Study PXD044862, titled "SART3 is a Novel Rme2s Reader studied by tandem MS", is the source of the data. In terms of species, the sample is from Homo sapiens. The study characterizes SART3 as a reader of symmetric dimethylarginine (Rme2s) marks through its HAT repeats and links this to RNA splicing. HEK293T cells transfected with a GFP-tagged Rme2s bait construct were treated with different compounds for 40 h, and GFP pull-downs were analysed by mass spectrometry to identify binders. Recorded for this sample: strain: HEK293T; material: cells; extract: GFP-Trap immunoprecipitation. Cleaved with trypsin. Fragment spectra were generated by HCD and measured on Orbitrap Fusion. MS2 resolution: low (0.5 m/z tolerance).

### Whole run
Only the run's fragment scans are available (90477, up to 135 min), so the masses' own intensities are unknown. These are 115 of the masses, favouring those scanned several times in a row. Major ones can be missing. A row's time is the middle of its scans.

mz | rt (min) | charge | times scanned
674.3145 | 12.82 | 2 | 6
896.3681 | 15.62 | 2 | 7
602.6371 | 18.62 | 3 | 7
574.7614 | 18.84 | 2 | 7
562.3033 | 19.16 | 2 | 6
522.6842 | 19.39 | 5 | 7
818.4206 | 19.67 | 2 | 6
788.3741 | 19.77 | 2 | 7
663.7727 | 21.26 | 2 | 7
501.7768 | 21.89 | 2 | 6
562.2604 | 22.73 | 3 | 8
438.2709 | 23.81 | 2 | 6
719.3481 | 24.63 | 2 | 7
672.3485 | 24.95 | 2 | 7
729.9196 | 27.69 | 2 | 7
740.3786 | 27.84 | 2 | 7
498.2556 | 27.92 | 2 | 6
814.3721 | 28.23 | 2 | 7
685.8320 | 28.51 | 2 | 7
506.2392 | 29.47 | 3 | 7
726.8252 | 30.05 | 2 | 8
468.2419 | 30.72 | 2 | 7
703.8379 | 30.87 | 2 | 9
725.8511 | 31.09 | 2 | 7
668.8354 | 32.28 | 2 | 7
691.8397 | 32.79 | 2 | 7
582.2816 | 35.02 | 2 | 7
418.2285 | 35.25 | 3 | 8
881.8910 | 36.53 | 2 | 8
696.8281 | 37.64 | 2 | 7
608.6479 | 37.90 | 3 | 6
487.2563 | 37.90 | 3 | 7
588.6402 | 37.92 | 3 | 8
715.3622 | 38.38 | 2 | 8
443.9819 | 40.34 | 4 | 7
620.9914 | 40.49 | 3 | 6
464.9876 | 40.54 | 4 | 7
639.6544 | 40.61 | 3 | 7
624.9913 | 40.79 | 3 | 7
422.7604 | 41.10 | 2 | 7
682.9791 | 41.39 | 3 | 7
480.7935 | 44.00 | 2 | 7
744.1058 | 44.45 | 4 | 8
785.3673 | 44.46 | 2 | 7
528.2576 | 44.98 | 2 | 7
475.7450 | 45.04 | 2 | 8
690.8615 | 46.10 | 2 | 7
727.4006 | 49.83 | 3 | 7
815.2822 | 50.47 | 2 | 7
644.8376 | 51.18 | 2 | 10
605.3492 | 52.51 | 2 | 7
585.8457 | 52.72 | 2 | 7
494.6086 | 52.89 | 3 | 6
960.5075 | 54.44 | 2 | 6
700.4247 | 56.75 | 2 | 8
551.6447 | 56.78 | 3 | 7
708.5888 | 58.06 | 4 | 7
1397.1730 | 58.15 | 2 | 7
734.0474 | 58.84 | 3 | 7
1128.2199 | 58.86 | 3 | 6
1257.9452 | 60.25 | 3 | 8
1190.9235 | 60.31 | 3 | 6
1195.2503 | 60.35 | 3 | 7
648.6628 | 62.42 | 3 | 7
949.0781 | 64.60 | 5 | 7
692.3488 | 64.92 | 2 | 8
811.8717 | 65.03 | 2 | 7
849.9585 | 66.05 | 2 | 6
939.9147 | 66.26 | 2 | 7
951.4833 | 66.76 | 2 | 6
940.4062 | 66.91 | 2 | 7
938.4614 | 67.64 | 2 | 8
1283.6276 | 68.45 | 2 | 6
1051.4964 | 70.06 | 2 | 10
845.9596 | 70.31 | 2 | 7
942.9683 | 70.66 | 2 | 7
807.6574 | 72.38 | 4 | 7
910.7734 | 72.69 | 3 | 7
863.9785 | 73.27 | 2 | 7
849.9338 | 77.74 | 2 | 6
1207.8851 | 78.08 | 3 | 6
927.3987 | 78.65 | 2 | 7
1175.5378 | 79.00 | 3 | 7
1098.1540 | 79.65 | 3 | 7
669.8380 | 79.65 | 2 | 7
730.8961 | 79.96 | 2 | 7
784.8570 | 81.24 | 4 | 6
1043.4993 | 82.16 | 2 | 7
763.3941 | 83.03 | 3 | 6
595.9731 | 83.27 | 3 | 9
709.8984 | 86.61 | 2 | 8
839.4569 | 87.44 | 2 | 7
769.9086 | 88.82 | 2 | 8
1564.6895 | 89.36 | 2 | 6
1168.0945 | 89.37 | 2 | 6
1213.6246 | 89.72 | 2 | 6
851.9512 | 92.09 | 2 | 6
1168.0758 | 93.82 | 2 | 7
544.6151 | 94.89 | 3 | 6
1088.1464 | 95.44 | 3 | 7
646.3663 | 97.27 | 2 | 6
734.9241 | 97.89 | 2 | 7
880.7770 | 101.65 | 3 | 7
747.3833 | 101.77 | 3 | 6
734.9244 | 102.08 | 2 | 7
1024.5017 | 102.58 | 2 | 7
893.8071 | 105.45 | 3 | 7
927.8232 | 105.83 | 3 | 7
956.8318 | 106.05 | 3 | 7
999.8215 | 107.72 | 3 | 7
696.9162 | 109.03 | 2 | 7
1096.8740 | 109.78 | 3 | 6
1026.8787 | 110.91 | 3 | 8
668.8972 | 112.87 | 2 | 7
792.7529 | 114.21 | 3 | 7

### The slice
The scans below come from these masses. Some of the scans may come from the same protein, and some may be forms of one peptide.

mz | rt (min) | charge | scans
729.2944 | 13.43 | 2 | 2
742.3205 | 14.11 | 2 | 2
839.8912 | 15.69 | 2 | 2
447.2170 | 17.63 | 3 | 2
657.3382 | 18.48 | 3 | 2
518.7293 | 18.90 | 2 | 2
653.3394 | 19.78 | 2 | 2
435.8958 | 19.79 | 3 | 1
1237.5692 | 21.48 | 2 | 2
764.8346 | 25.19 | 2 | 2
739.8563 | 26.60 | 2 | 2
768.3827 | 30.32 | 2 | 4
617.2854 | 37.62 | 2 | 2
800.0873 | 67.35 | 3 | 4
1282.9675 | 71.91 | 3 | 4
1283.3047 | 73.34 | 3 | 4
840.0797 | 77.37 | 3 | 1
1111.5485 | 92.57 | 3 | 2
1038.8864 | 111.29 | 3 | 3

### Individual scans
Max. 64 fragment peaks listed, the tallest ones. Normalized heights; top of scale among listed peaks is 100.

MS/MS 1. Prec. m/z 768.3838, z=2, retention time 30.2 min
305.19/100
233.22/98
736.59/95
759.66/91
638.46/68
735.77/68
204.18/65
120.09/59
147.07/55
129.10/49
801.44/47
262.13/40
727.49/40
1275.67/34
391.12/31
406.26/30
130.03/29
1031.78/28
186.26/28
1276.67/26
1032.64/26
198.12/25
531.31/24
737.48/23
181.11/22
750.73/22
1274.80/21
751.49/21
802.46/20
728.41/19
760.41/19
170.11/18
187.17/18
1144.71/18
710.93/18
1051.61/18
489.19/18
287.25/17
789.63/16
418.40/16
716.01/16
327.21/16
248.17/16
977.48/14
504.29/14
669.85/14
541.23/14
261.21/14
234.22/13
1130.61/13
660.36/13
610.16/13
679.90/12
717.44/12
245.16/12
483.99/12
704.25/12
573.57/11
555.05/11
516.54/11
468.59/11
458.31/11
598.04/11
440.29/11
Identified fragments: {"y3": 305.19, "precursor-H2O²⁺": 759.66, "y1": 147.07, "y1-H2O": 129.10, "b2": 262.13, "b3": 391.12, "y5": 531.31, "y11": 1274.80, "y3-H2O": 287.25, "y4": 418.40, "y2": 248.17, "a8": 977.48, "b4": 504.29, "y6": 660.36, "b2-NH3": 245.16, "y10²⁺": 573.57}
Peptide: NM[+15.9949]EIN[+0.9840]KEELLGTK
Match confidence: 0.95

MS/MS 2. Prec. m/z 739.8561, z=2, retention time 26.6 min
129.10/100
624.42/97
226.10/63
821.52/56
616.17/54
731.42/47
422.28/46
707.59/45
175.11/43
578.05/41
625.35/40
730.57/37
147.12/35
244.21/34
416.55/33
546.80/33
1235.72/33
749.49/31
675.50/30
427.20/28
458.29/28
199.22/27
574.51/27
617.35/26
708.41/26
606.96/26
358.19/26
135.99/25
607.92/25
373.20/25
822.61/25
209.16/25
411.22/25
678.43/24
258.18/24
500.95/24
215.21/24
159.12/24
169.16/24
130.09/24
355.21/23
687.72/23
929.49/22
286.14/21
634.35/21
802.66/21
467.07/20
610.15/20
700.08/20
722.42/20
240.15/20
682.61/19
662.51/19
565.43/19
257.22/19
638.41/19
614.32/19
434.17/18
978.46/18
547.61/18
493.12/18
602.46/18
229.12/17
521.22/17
Identified fragments: {"y1-H2O": 129.10, "b2-H2O": 226.10, "y3": 422.28, "y1": 147.12, "b2": 244.21, "y10": 1235.72, "y6": 749.49, "b3": 373.20, "y2-NH3": 258.18, "b3-H2O": 355.21, "y5": 634.35, "y11²⁺": 682.61, "y2-H2O": 257.22, "b5-NH3": 614.32, "y4": 521.22}
Peptide: DKEEEVDLVM[+15.9949]QK
Match confidence: 0.99

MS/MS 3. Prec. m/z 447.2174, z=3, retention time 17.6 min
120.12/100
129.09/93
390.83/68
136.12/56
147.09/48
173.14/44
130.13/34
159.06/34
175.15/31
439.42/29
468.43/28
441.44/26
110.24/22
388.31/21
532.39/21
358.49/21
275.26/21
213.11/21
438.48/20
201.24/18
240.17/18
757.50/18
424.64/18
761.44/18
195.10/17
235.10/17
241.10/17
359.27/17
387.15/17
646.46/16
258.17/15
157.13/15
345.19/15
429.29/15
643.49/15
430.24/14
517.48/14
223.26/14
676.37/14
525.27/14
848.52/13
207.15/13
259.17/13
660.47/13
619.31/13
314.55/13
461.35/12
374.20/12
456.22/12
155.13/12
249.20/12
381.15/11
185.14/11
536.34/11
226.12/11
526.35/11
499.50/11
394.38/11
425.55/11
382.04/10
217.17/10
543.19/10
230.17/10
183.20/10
Identified fragments: {"F immonium": 120.12, "y1-H2O": 129.09, "y1": 147.09, "y8²⁺": 468.43, "precursor-H2O³⁺": 441.44, "y3": 388.31, "y2": 275.26, "b2-H2O": 240.17, "y7²⁺": 424.64, "y6": 761.44, "b3-H2O": 387.15, "y5": 646.46, "b2": 258.17, "y4": 517.48, "y7": 848.52, "y6²⁺": 381.15, "a2": 230.17}
Peptide: QEFSSDEEIKK
Match confidence: 0.99

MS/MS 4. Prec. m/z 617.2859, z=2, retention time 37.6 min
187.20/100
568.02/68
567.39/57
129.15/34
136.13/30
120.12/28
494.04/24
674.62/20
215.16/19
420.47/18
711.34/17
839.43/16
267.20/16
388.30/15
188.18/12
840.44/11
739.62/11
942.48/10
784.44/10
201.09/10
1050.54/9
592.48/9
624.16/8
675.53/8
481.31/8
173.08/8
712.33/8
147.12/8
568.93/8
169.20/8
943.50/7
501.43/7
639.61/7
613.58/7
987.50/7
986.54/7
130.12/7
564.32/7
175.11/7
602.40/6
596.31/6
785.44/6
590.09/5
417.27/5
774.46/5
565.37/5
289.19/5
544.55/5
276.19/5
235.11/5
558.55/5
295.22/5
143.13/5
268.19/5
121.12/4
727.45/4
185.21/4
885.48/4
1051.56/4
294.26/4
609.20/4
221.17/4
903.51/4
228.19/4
Identified fragments: {"b2": 129.15, "Y immonium": 136.13, "F immonium": 120.12, "y2-NH3": 215.16, "y9": 942.48, "y7": 784.44, "y9+i": 943.50, "y5": 564.32, "y1": 175.11, "y7+i": 785.44, "y4": 417.27, "y6": 727.45, "y8": 885.48}
Peptide: GAYGTGYFGQGR
Match confidence: 0.99

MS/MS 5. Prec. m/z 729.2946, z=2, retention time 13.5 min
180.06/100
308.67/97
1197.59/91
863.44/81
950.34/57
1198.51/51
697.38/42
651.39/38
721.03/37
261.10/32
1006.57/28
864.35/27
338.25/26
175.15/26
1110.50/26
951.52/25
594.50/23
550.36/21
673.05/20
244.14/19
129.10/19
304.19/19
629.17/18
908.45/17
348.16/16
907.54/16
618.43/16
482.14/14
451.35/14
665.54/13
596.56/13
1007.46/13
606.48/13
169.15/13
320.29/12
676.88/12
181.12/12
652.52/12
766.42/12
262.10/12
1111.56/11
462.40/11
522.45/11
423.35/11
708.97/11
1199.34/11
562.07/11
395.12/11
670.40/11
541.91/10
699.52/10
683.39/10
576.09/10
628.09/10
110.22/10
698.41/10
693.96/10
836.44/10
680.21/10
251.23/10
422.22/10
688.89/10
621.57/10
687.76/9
Identified fragments: {"y10": 1197.59, "y7": 863.44, "y8": 950.34, "y10+i": 1198.51, "y5": 651.39, "b2": 261.10, "y7+i": 864.35, "y1": 175.15, "y9": 1110.50, "y8+i": 951.52, "y4": 550.36, "y11²⁺": 673.05, "y2-H2O or b2-NH3": 244.14, "b8": 908.45, "b3": 348.16, "a3": 320.29, "y5+i": 652.52, "y6": 766.42, "y9+i": 1111.56, "y3": 422.22}
Peptide: IM[+15.9949]SC[+57.0215]SPDTQC[+57.0215]SR
Match confidence: 0.99

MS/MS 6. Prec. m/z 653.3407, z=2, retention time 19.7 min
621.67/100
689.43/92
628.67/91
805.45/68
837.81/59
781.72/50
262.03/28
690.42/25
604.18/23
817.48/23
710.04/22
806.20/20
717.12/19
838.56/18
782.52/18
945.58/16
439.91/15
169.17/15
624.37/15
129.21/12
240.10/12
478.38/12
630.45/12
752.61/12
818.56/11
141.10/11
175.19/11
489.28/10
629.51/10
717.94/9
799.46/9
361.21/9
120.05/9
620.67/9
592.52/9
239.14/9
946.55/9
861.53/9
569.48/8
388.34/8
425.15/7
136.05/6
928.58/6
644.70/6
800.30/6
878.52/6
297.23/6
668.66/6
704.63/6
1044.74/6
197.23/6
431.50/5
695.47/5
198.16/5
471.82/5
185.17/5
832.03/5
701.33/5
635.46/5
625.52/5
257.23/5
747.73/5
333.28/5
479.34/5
Identified fragments: {"y7": 689.43, "b3": 262.03, "y7+i": 690.42, "y8": 817.48, "y9": 945.58, "y8+i": 818.56, "y1": 175.19, "b5": 489.28, "b4": 361.21, "F immonium": 120.05, "y6": 592.52, "y9+i": 946.55, "y4": 388.34, "y9-NH3": 928.58, "y10": 1044.74, "a4": 333.28}
Peptide: GGM[+15.9949]VQKPGFGVGR
Match confidence: 0.99

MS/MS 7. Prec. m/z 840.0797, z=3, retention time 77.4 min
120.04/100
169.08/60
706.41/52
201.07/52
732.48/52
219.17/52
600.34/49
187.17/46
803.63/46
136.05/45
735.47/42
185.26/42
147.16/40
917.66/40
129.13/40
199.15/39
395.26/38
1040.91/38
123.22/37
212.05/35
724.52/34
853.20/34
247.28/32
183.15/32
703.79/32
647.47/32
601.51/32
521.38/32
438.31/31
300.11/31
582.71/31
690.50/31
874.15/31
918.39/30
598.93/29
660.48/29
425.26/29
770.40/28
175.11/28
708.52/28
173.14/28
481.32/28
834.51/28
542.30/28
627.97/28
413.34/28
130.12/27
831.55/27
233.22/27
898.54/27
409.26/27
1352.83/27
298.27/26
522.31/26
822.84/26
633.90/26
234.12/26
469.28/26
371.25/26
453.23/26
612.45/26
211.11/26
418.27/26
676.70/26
Identified fragments: {"F immonium": 120.04, "b7": 735.47, "y1": 147.16, "y1-H2O": 129.13, "y19²⁺": 1040.91, "y5²⁺": 300.11, "y7-NH3": 770.40, "b8": 834.51, "y3": 413.34, "y8-NH3": 898.54, "y12": 1352.83, "y4-NH3": 453.23, "y12²⁺": 676.70}
Peptide: M[+15.9949]DSSNLAVIFAPNLLQTSEGHEK via the M+1 peak
Match confidence: 0.40

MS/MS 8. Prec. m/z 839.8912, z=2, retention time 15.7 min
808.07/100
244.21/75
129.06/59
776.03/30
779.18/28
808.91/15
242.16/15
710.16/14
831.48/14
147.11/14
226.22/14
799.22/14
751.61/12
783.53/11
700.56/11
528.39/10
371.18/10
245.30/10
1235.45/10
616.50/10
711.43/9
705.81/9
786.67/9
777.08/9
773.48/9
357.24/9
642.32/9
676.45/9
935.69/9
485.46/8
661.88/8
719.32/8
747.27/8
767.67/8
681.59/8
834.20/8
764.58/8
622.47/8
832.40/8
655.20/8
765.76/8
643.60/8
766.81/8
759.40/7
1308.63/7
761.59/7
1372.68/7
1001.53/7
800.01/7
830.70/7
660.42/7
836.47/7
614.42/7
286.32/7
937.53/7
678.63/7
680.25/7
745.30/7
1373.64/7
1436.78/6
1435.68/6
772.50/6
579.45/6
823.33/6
Identified fragments: {"y2": 244.21, "y1-H2O": 129.06, "b2": 242.16, "y1": 147.11, "y2-H2O": 226.22, "y13²⁺": 783.53, "y5": 528.39, "b3": 371.18, "b6-NH3": 711.43, "y3": 357.24, "b4": 485.46, "b11²⁺": 661.88, "y12²⁺": 719.32, "y11": 1308.63, "b5": 614.42, "b12+i": 1436.78, "b12": 1435.68}
Peptide: LKENENM[+15.9949]M[+15.9949]EGNLPK
Match confidence: 0.99

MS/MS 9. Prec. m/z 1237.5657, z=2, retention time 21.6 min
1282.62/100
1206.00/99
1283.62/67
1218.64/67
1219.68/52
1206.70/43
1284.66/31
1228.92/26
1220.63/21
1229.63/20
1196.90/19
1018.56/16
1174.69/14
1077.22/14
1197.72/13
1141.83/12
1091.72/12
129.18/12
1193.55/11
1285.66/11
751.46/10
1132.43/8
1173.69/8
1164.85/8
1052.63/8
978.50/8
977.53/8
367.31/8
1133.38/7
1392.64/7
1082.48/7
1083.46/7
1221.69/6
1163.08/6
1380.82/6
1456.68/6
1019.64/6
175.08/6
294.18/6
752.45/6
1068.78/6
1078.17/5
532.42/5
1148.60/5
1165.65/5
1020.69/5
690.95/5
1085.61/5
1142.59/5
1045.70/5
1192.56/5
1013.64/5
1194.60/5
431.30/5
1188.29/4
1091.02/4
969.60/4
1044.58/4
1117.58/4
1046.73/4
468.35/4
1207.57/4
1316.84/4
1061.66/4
Identified fragments: {"b9": 1018.56, "y1-H2O": 129.18, "b19²⁺": 1164.85, "y17²⁺": 1052.63, "y11": 1456.68, "b9+i": 1019.64, "y2": 294.18, "y4": 532.42, "y3": 431.30}
Peptide: LKEQSIFGDHRDEEEETHM[+15.9949]K
Match confidence: 0.90

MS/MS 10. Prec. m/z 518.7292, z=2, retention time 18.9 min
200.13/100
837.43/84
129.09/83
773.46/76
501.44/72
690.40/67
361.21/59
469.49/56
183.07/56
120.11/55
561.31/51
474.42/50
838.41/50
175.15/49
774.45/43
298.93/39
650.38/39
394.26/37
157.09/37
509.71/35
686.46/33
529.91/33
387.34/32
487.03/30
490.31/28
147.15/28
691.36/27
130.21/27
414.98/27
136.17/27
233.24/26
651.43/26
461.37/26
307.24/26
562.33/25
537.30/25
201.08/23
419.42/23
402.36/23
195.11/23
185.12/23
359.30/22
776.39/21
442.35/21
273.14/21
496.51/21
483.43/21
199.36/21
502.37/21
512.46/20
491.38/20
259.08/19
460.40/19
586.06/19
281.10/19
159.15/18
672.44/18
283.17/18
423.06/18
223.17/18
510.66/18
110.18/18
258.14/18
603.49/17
Identified fragments: {"b2": 200.13, "y6": 837.43, "y5": 690.40, "y2": 361.21, "b2-NH3": 183.07, "y4": 561.31, "y6+i": 838.41, "y1": 175.15, "y1-H2O": 157.09, "precursor-H2O²⁺": 509.71, "y3": 490.31, "y5+i": 691.36, "y4+i": 562.33, "y6²⁺": 419.42, "y7²⁺": 483.43, "W immonium": 159.15}
Peptide: AQM[+15.9949]EAEWR
Match confidence: 0.99

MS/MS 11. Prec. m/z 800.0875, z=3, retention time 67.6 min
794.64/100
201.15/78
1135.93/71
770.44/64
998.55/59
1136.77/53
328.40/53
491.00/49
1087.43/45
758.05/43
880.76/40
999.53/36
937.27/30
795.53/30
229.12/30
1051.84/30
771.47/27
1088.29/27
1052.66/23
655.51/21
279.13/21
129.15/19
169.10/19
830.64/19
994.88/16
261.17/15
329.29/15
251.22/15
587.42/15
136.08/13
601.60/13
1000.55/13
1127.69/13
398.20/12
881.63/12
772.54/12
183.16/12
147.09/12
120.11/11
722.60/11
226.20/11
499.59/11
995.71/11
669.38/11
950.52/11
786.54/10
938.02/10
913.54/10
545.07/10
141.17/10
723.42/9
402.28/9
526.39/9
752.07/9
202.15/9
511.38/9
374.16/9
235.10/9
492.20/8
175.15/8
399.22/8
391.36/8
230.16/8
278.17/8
Identified fragments: {"y21²⁺": 1135.93, "y7": 770.44, "y6²⁺": 328.40, "y20²⁺": 1087.43, "y16²⁺": 880.76, "y17²⁺": 937.27, "y19²⁺": 1051.84, "y7+i": 771.47, "y6": 655.51, "b3-H2O": 279.13, "y18²⁺": 994.88, "y11²⁺": 601.60, "F immonium": 120.11, "y13²⁺": 722.60, "b2": 226.20, "y14²⁺ or b14²⁺": 786.54, "y10²⁺": 545.07, "b5": 526.39, "y1": 175.15}
Peptide: KPANDITSQLEINFGDLGRPGR
Match confidence: 0.99

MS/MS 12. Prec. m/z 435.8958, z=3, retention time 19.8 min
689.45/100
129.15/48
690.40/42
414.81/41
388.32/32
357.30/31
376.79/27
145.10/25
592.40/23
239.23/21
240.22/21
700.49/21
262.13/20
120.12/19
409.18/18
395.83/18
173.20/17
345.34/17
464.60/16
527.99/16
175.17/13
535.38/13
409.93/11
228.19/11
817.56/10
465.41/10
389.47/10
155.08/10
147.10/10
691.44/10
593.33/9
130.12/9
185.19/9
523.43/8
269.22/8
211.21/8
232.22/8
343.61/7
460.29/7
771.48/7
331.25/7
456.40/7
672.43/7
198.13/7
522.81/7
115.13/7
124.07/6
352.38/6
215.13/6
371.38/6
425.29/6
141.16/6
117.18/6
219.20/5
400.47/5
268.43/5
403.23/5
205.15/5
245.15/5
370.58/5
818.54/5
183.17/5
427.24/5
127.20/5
Same neutral mass as scan 6, at another charge and at about the same time. The peaks in common include that scan's b3, y1, y4, y6, y7 and y8.
Identified fragments: {"y7": 689.45, "y7+i": 690.40, "y4": 388.32, "y6": 592.40, "b3": 262.13, "F immonium": 120.12, "y8²⁺": 409.18, "y7²⁺": 345.34, "y1": 175.17, "y5": 535.38, "y8": 817.56, "y4+i": 389.47, "y6+i": 593.33, "y2": 232.22, "b8": 771.48, "y3": 331.25, "y7-NH3": 672.43, "y10²⁺": 522.81, "b2": 115.13, "y8+i": 818.54}
Peptide: GGM[+15.9949]VQKPGFGVGR
Match confidence: 0.99

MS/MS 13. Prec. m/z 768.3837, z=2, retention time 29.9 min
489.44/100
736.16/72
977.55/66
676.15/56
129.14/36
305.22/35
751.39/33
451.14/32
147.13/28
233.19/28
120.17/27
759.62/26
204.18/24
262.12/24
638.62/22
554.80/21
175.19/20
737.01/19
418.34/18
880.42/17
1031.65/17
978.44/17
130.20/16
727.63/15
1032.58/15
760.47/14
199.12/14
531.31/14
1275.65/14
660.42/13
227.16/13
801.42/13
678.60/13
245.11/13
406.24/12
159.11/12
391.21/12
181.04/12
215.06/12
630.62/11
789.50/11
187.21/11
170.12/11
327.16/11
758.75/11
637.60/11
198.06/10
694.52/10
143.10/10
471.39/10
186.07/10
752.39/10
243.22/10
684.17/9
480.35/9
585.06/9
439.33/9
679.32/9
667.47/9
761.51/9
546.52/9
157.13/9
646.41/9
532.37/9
The same precursor as scan 1 and at about the same time. The peaks in common include that scan's b2, b3, y1, y3, y4, y5 and y6.
Identified fragments: {"y1-H2O": 129.14, "y3": 305.22, "y1": 147.13, "precursor-H2O²⁺": 759.62, "b2": 262.12, "y4": 418.34, "y9": 1032.58, "y5": 531.31, "y6": 660.42, "b2-NH3": 245.11, "b3": 391.21, "y7": 789.50}
Peptide: NM[+15.9949]EIN[+0.9840]KEELLGTK
Match confidence: 0.90

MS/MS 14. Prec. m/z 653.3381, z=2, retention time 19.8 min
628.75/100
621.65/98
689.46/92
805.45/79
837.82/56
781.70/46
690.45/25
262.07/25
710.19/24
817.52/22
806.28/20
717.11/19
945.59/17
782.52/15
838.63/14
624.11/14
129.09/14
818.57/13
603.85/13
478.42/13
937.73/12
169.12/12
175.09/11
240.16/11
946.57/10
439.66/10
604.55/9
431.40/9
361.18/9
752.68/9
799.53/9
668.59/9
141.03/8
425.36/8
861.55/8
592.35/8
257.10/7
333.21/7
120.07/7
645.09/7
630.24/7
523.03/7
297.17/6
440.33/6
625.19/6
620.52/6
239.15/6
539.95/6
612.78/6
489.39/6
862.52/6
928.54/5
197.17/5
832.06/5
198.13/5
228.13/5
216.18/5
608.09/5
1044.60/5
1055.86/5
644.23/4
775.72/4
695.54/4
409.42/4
Same neutral mass as scan 12, in a different charge state and at about the same time. The peaks in common include scan 12's b3, y1, y6, y7, y8, y8²⁺ and y10²⁺.
Identified fragments: {"y7": 689.46, "y7+i": 690.45, "b3": 262.07, "y8": 817.52, "y9": 945.59, "y8+i": 818.57, "y1": 175.09, "y9+i": 946.57, "b4": 361.18, "y8-H2O": 799.53, "y6": 592.35, "a4": 333.21, "F immonium": 120.07, "y10²⁺": 523.03, "b5": 489.39, "y9-NH3": 928.54, "y10": 1044.60, "y8²⁺": 409.42}
Peptide: GGM[+15.9949]VQKPGFGVGR
Match confidence: 0.98

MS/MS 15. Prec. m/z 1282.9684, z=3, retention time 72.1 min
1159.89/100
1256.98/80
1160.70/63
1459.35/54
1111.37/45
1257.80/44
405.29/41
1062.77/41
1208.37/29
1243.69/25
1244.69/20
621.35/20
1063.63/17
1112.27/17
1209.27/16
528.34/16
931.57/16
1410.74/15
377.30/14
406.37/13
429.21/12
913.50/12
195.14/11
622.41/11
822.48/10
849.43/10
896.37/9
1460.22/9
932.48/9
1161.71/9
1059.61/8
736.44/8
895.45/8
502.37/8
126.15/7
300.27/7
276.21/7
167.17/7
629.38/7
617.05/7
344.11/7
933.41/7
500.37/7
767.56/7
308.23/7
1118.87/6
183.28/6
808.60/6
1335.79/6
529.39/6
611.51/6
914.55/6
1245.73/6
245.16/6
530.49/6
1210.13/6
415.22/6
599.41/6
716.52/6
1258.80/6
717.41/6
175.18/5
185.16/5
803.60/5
Identified fragments: {"y21²⁺": 1159.89, "y23²⁺": 1256.98, "y20²⁺": 1111.37, "y3": 405.29, "y19²⁺": 1062.77, "y22²⁺": 1208.37, "y11": 1243.69, "y11+i": 1244.69, "y5": 621.35, "b5": 528.34, "b9": 931.57, "y3+i": 406.37, "b4": 429.21, "b9-H2O": 913.50, "y7": 849.43, "b9+i": 932.48, "y9": 1059.61, "y6": 736.44, "b3": 300.27, "y2": 276.21, "b2-H2O": 167.17, "b6": 629.38, "a5": 500.37, "b13": 1335.79, "b5+i": 529.39, "b7": 716.52, "y1": 175.18, "b2": 185.16}
Peptide: ALDEVTSSQPPPLPPPPPPAQETQEPSPILDSEETR
Match confidence: 0.99

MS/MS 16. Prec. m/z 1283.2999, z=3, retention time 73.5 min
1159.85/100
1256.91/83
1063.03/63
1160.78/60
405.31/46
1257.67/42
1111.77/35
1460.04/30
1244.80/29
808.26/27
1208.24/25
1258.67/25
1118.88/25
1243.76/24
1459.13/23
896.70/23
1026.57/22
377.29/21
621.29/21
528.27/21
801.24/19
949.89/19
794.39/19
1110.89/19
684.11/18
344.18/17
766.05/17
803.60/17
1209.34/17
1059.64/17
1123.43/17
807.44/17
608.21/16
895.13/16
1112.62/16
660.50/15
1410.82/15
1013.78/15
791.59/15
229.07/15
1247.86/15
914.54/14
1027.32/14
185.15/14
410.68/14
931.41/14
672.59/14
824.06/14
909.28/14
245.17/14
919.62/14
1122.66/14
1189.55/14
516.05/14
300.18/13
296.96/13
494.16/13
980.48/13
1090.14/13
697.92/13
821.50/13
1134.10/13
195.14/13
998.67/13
Identified fragments: {"y21²⁺": 1159.85, "y23²⁺": 1256.91, "y19²⁺": 1063.03, "y3": 405.31, "y20²⁺": 1111.77, "y11": 1243.76, "y27²⁺": 1459.13, "y5": 621.29, "b5": 528.27, "b8": 803.60, "y9 or b21²⁺": 1059.64, "y26²⁺": 1410.82, "b9-NH3": 914.54, "b2": 185.15, "b9": 931.41, "b3": 300.18}
Peptide: ALDEVTSSQPPPLPPPPPPAQ[+0.9840]ETQEPSPILDSEETR
Match confidence: 0.35
Other contenders: ALDEVTSSQPPPLPPPPPPAQETQ[+0.9840]EPSPILDSEETR (prob. 0.30); ALDEVTSSQPPPLPPPPPPAQETQEPSPILDSEETR via the M+1 peak (prob. 0.20)

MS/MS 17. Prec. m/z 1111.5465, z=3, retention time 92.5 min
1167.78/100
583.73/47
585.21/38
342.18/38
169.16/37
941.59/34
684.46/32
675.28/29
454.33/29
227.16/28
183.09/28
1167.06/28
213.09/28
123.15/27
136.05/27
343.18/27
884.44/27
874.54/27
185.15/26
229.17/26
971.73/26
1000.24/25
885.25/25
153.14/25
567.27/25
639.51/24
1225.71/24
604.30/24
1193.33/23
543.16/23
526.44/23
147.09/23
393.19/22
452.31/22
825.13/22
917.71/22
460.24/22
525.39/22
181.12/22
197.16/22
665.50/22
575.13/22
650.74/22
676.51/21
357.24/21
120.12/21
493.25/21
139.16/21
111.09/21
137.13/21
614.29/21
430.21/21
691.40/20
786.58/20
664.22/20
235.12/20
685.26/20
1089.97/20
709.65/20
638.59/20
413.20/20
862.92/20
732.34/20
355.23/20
Identified fragments: {"b6": 585.21, "b3": 342.18, "y8": 941.59, "b7": 684.46, "y21²⁺": 1167.06, "b2": 213.09, "b9": 884.44, "a2": 185.15, "b6-H2O": 567.27, "y1": 147.09, "b5-H2O": 452.31, "F immonium": 120.12, "b4": 413.20}
Peptide: DPEAGDVEADPGLADLPQQLLFVHQGETELK via the M+1 peak
Match confidence: 0.45
Other contenders: DPEAGDVEADPGLADLPQ[+0.9840]QLLFVHQGETELK (prob. 0.15); DPEAGDVEADPGLADLPQQ[+0.9840]LLFVHQGETELK (prob. 0.15)

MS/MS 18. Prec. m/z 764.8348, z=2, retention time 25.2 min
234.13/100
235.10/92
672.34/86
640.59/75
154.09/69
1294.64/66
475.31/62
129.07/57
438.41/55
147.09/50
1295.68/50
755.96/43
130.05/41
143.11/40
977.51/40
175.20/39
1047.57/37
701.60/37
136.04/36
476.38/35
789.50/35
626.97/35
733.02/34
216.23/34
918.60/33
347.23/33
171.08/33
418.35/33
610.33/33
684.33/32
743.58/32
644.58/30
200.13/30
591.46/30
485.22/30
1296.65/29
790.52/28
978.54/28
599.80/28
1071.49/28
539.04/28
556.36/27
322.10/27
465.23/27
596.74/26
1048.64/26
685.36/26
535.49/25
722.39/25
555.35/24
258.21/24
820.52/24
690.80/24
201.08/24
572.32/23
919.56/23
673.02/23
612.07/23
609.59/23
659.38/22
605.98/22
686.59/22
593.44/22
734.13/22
Identified fragments: {"y2": 234.13, "y12": 1294.64, "y5": 475.31, "y1-H2O": 129.07, "y1": 147.09, "y12+i": 1295.68, "precursor-H2O²⁺": 755.96, "y10": 1047.57, "y8": 789.50, "y9": 918.60, "y3": 347.23, "y4": 418.35, "b3": 322.10, "y10+i": 1048.64, "b6-H2O": 722.39, "y9+i": 919.56}
Peptide: SM[+15.9949]SC[+57.0215]EESNIGAISK
Match confidence: 0.99

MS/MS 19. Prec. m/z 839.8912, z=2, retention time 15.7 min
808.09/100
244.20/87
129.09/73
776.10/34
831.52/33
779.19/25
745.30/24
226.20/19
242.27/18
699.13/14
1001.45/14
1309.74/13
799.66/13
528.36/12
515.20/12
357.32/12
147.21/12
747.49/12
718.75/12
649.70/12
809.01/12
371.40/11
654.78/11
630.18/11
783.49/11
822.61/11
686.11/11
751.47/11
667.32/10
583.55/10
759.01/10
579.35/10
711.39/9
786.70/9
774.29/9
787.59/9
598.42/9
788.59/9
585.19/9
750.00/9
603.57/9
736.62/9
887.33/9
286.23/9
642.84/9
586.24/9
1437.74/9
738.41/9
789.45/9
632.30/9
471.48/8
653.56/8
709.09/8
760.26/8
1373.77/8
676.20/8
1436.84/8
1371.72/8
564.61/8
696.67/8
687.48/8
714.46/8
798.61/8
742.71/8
Same precursor as scan 8 and at about the same time. Shared peaks include that scan's b2, b3, y1, y2, y3, y5 and y13²⁺.
Identified fragments: {"y2": 244.20, "y1-H2O": 129.09, "y2-H2O": 226.20, "b2": 242.27, "y5": 528.36, "y3": 357.32, "y1": 147.21, "b3": 371.40, "y11²⁺": 654.78, "y13²⁺": 783.49, "b6-NH3": 711.39, "y12": 1437.74, "y4": 471.48}
Peptide: LKENENM[+15.9949]M[+15.9949]EGNLPK
Match confidence: 0.99

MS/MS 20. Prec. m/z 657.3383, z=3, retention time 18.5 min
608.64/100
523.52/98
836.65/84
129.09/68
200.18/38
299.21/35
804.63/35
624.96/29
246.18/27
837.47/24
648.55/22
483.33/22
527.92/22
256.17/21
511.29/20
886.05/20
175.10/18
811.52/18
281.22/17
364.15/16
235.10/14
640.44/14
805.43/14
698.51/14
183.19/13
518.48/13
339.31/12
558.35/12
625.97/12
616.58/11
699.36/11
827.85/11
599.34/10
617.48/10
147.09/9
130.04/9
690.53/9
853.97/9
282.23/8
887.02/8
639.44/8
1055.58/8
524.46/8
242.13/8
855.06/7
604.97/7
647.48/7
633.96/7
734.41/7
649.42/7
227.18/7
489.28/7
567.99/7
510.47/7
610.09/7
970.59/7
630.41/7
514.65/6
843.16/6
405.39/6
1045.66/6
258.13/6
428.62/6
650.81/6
Identified fragments: {"b16³⁺": 608.64, "y14²⁺": 836.65, "y1-H2O": 129.09, "b2": 200.18, "b3": 299.21, "y15²⁺": 886.05, "b3-H2O": 281.22, "b2-NH3": 183.19, "y4": 518.48, "y1": 147.09, "y5": 647.48, "y6": 734.41, "b9-H2O": 970.59, "y5-NH3": 630.41, "y2-H2O": 258.13}
Peptide: AKVPLQTLHM[+15.9949]TSENQEK
Match confidence: 0.99

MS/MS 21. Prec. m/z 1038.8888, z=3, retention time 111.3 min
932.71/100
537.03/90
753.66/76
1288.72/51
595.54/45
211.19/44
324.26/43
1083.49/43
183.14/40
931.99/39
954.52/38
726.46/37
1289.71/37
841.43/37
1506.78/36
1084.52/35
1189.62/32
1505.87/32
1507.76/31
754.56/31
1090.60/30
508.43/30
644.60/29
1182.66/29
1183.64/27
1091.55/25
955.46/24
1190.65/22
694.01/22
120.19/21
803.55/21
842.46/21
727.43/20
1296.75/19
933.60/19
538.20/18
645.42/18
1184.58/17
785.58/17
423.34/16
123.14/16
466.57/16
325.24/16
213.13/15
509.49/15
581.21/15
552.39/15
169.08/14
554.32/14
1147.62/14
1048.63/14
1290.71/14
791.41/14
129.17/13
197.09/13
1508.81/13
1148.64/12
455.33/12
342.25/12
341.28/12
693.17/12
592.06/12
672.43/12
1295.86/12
Identified fragments: {"y8": 954.52, "y13 or b14": 1507.76, "y8+i": 955.46, "F immonium": 120.19, "b8²⁺": 466.57, "y1-H2O": 129.17}
Peptide: LYFIGHSLGTTIGFVAFSTM[+15.9949]PELAQRIK via the M+1 peak
Match confidence: 0.70

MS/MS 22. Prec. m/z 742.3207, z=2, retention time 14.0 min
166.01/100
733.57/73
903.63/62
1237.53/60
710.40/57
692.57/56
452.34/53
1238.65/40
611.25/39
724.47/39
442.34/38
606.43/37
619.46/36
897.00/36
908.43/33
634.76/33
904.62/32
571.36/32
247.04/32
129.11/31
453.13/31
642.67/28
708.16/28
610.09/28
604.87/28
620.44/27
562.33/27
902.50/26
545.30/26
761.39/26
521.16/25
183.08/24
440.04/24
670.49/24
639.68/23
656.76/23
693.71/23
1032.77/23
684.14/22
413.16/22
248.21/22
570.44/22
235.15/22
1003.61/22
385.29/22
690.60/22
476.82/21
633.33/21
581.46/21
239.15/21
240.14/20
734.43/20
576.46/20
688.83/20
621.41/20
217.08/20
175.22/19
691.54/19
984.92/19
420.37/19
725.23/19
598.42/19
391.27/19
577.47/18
Identified fragments: {"precursor-H2O²⁺": 733.57, "y10": 1237.53, "y10+i": 1238.65, "y10²⁺": 619.46, "y7": 908.43, "b2": 247.04, "y1-H2O": 129.11, "y4": 545.30, "y6": 761.39, "y3": 385.29}
Peptide: VM[+15.9949]SQNFTN[+0.9840]C[+57.0215]HTK
Match confidence: 0.90

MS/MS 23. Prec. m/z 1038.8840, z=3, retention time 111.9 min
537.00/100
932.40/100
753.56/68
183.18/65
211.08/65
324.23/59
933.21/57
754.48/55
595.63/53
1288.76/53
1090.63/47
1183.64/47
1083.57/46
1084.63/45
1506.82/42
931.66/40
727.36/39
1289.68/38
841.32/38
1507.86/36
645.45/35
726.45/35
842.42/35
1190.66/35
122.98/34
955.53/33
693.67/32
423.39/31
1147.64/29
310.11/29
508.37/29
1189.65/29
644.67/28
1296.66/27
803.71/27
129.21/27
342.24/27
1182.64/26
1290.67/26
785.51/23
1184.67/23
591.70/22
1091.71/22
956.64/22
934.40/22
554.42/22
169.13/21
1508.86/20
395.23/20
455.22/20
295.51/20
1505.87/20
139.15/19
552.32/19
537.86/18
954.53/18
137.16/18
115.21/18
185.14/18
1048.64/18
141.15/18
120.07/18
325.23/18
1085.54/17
Identified fragments: {"b8": 931.66, "y13 or b14": 1507.86, "y11²⁺": 645.45, "b11": 1190.66, "y1-H2O": 129.21, "b2²⁺": 139.15, "y8": 954.53, "F immonium": 120.07}
Peptide: LYFIGHSLGTTIGFVAFSTM[+15.9949]PELAQRIK via the M+1 peak
Match confidence: 0.25
Other contenders: LYFIGHSLGTTIGFVAFSTM[+15.9949]PELAQ[+0.9840]RIK (prob. 0.05)

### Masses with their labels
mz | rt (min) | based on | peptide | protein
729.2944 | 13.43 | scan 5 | IM[+15.9949]SC[+57.0215]SPDTQC[+57.0215]SR | UBE2O
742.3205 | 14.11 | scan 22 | VM[+15.9949]SQNFTN[+0.9840]C[+57.0215]HTK | G3BP1
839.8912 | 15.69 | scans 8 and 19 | LKENENM[+15.9949]M[+15.9949]EGNLPK | ARHGAP11A
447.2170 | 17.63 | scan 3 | QEFSSDEEIKK | ARHGAP11A
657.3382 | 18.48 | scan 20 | AKVPLQTLHM[+15.9949]TSENQEK | DHX57
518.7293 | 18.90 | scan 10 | AQM[+15.9949]EAEWR | C8orf33
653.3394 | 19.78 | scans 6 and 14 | GGM[+15.9949]VQKPGFGVGR | G3BP1
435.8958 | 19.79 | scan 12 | GGM[+15.9949]VQKPGFGVGR | G3BP1
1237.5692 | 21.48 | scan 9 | LKEQSIFGDHRDEEEETHM[+15.9949]K | DBN1
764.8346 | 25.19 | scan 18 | SM[+15.9949]SC[+57.0215]EESNIGAISK | ARHGAP11A
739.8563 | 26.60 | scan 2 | DKEEEVDLVM[+15.9949]QK | CDC42BPA
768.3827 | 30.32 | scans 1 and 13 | NM[+15.9949]EIN[+0.9840]KEELLGTK | MRPS35
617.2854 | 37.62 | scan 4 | GAYGTGYFGQGR | DHX9
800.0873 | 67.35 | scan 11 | KPANDITSQLEINFGDLGRPGR | SERBP1
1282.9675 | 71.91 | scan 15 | ALDEVTSSQPPPLPPPPPPAQETQEPSPILDSEETR | DBN1
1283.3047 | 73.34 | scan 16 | ALDEVTSSQPPPLPPPPPPAQ[+0.9840]ETQEPSPILDSEETR (modification uncertain) | DBN1
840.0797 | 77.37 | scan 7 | M[+15.9949]DSSNLAVIFAPNLLQTSEGHEK via the M+1 peak (only a guess) | ARHGAP11A (or a close relative), if the peptide is right
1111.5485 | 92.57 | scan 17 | DPEAGDVEADPGLADLPQQLLFVHQGETELK via the M+1 peak (only a guess) | GRWD1, if the peptide is right
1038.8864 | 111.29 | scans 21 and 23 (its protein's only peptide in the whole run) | LYFIGHSLGTTIGFVAFSTM[+15.9949]PELAQRIK via the M+1 peak (uncertain) | LIPN, if the peptide is right (rests on one peptide)

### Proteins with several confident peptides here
- Scans 3, 8, 18 and 19: 3 peptides of Rho GTPase-activating protein 11A (ARHGAP11A, Q6P4F7). These scans cover residues 715-725, 737-750 and 905-918 of its 1023 residues. Scan 7 may belong here too.
- Scans 6, 12, 14 and 22: 2 peptides of Ras GTPase-activating protein-binding protein 1 (G3BP1, Q13283). These scans cover residues 65-76 and 448-460 of its 466 residues.
- Scans 9, 15 and 16: 2 peptides of Drebrin (DBN1, Q16643). These scans cover residues 251-270 and 355-390 of its 649 residues.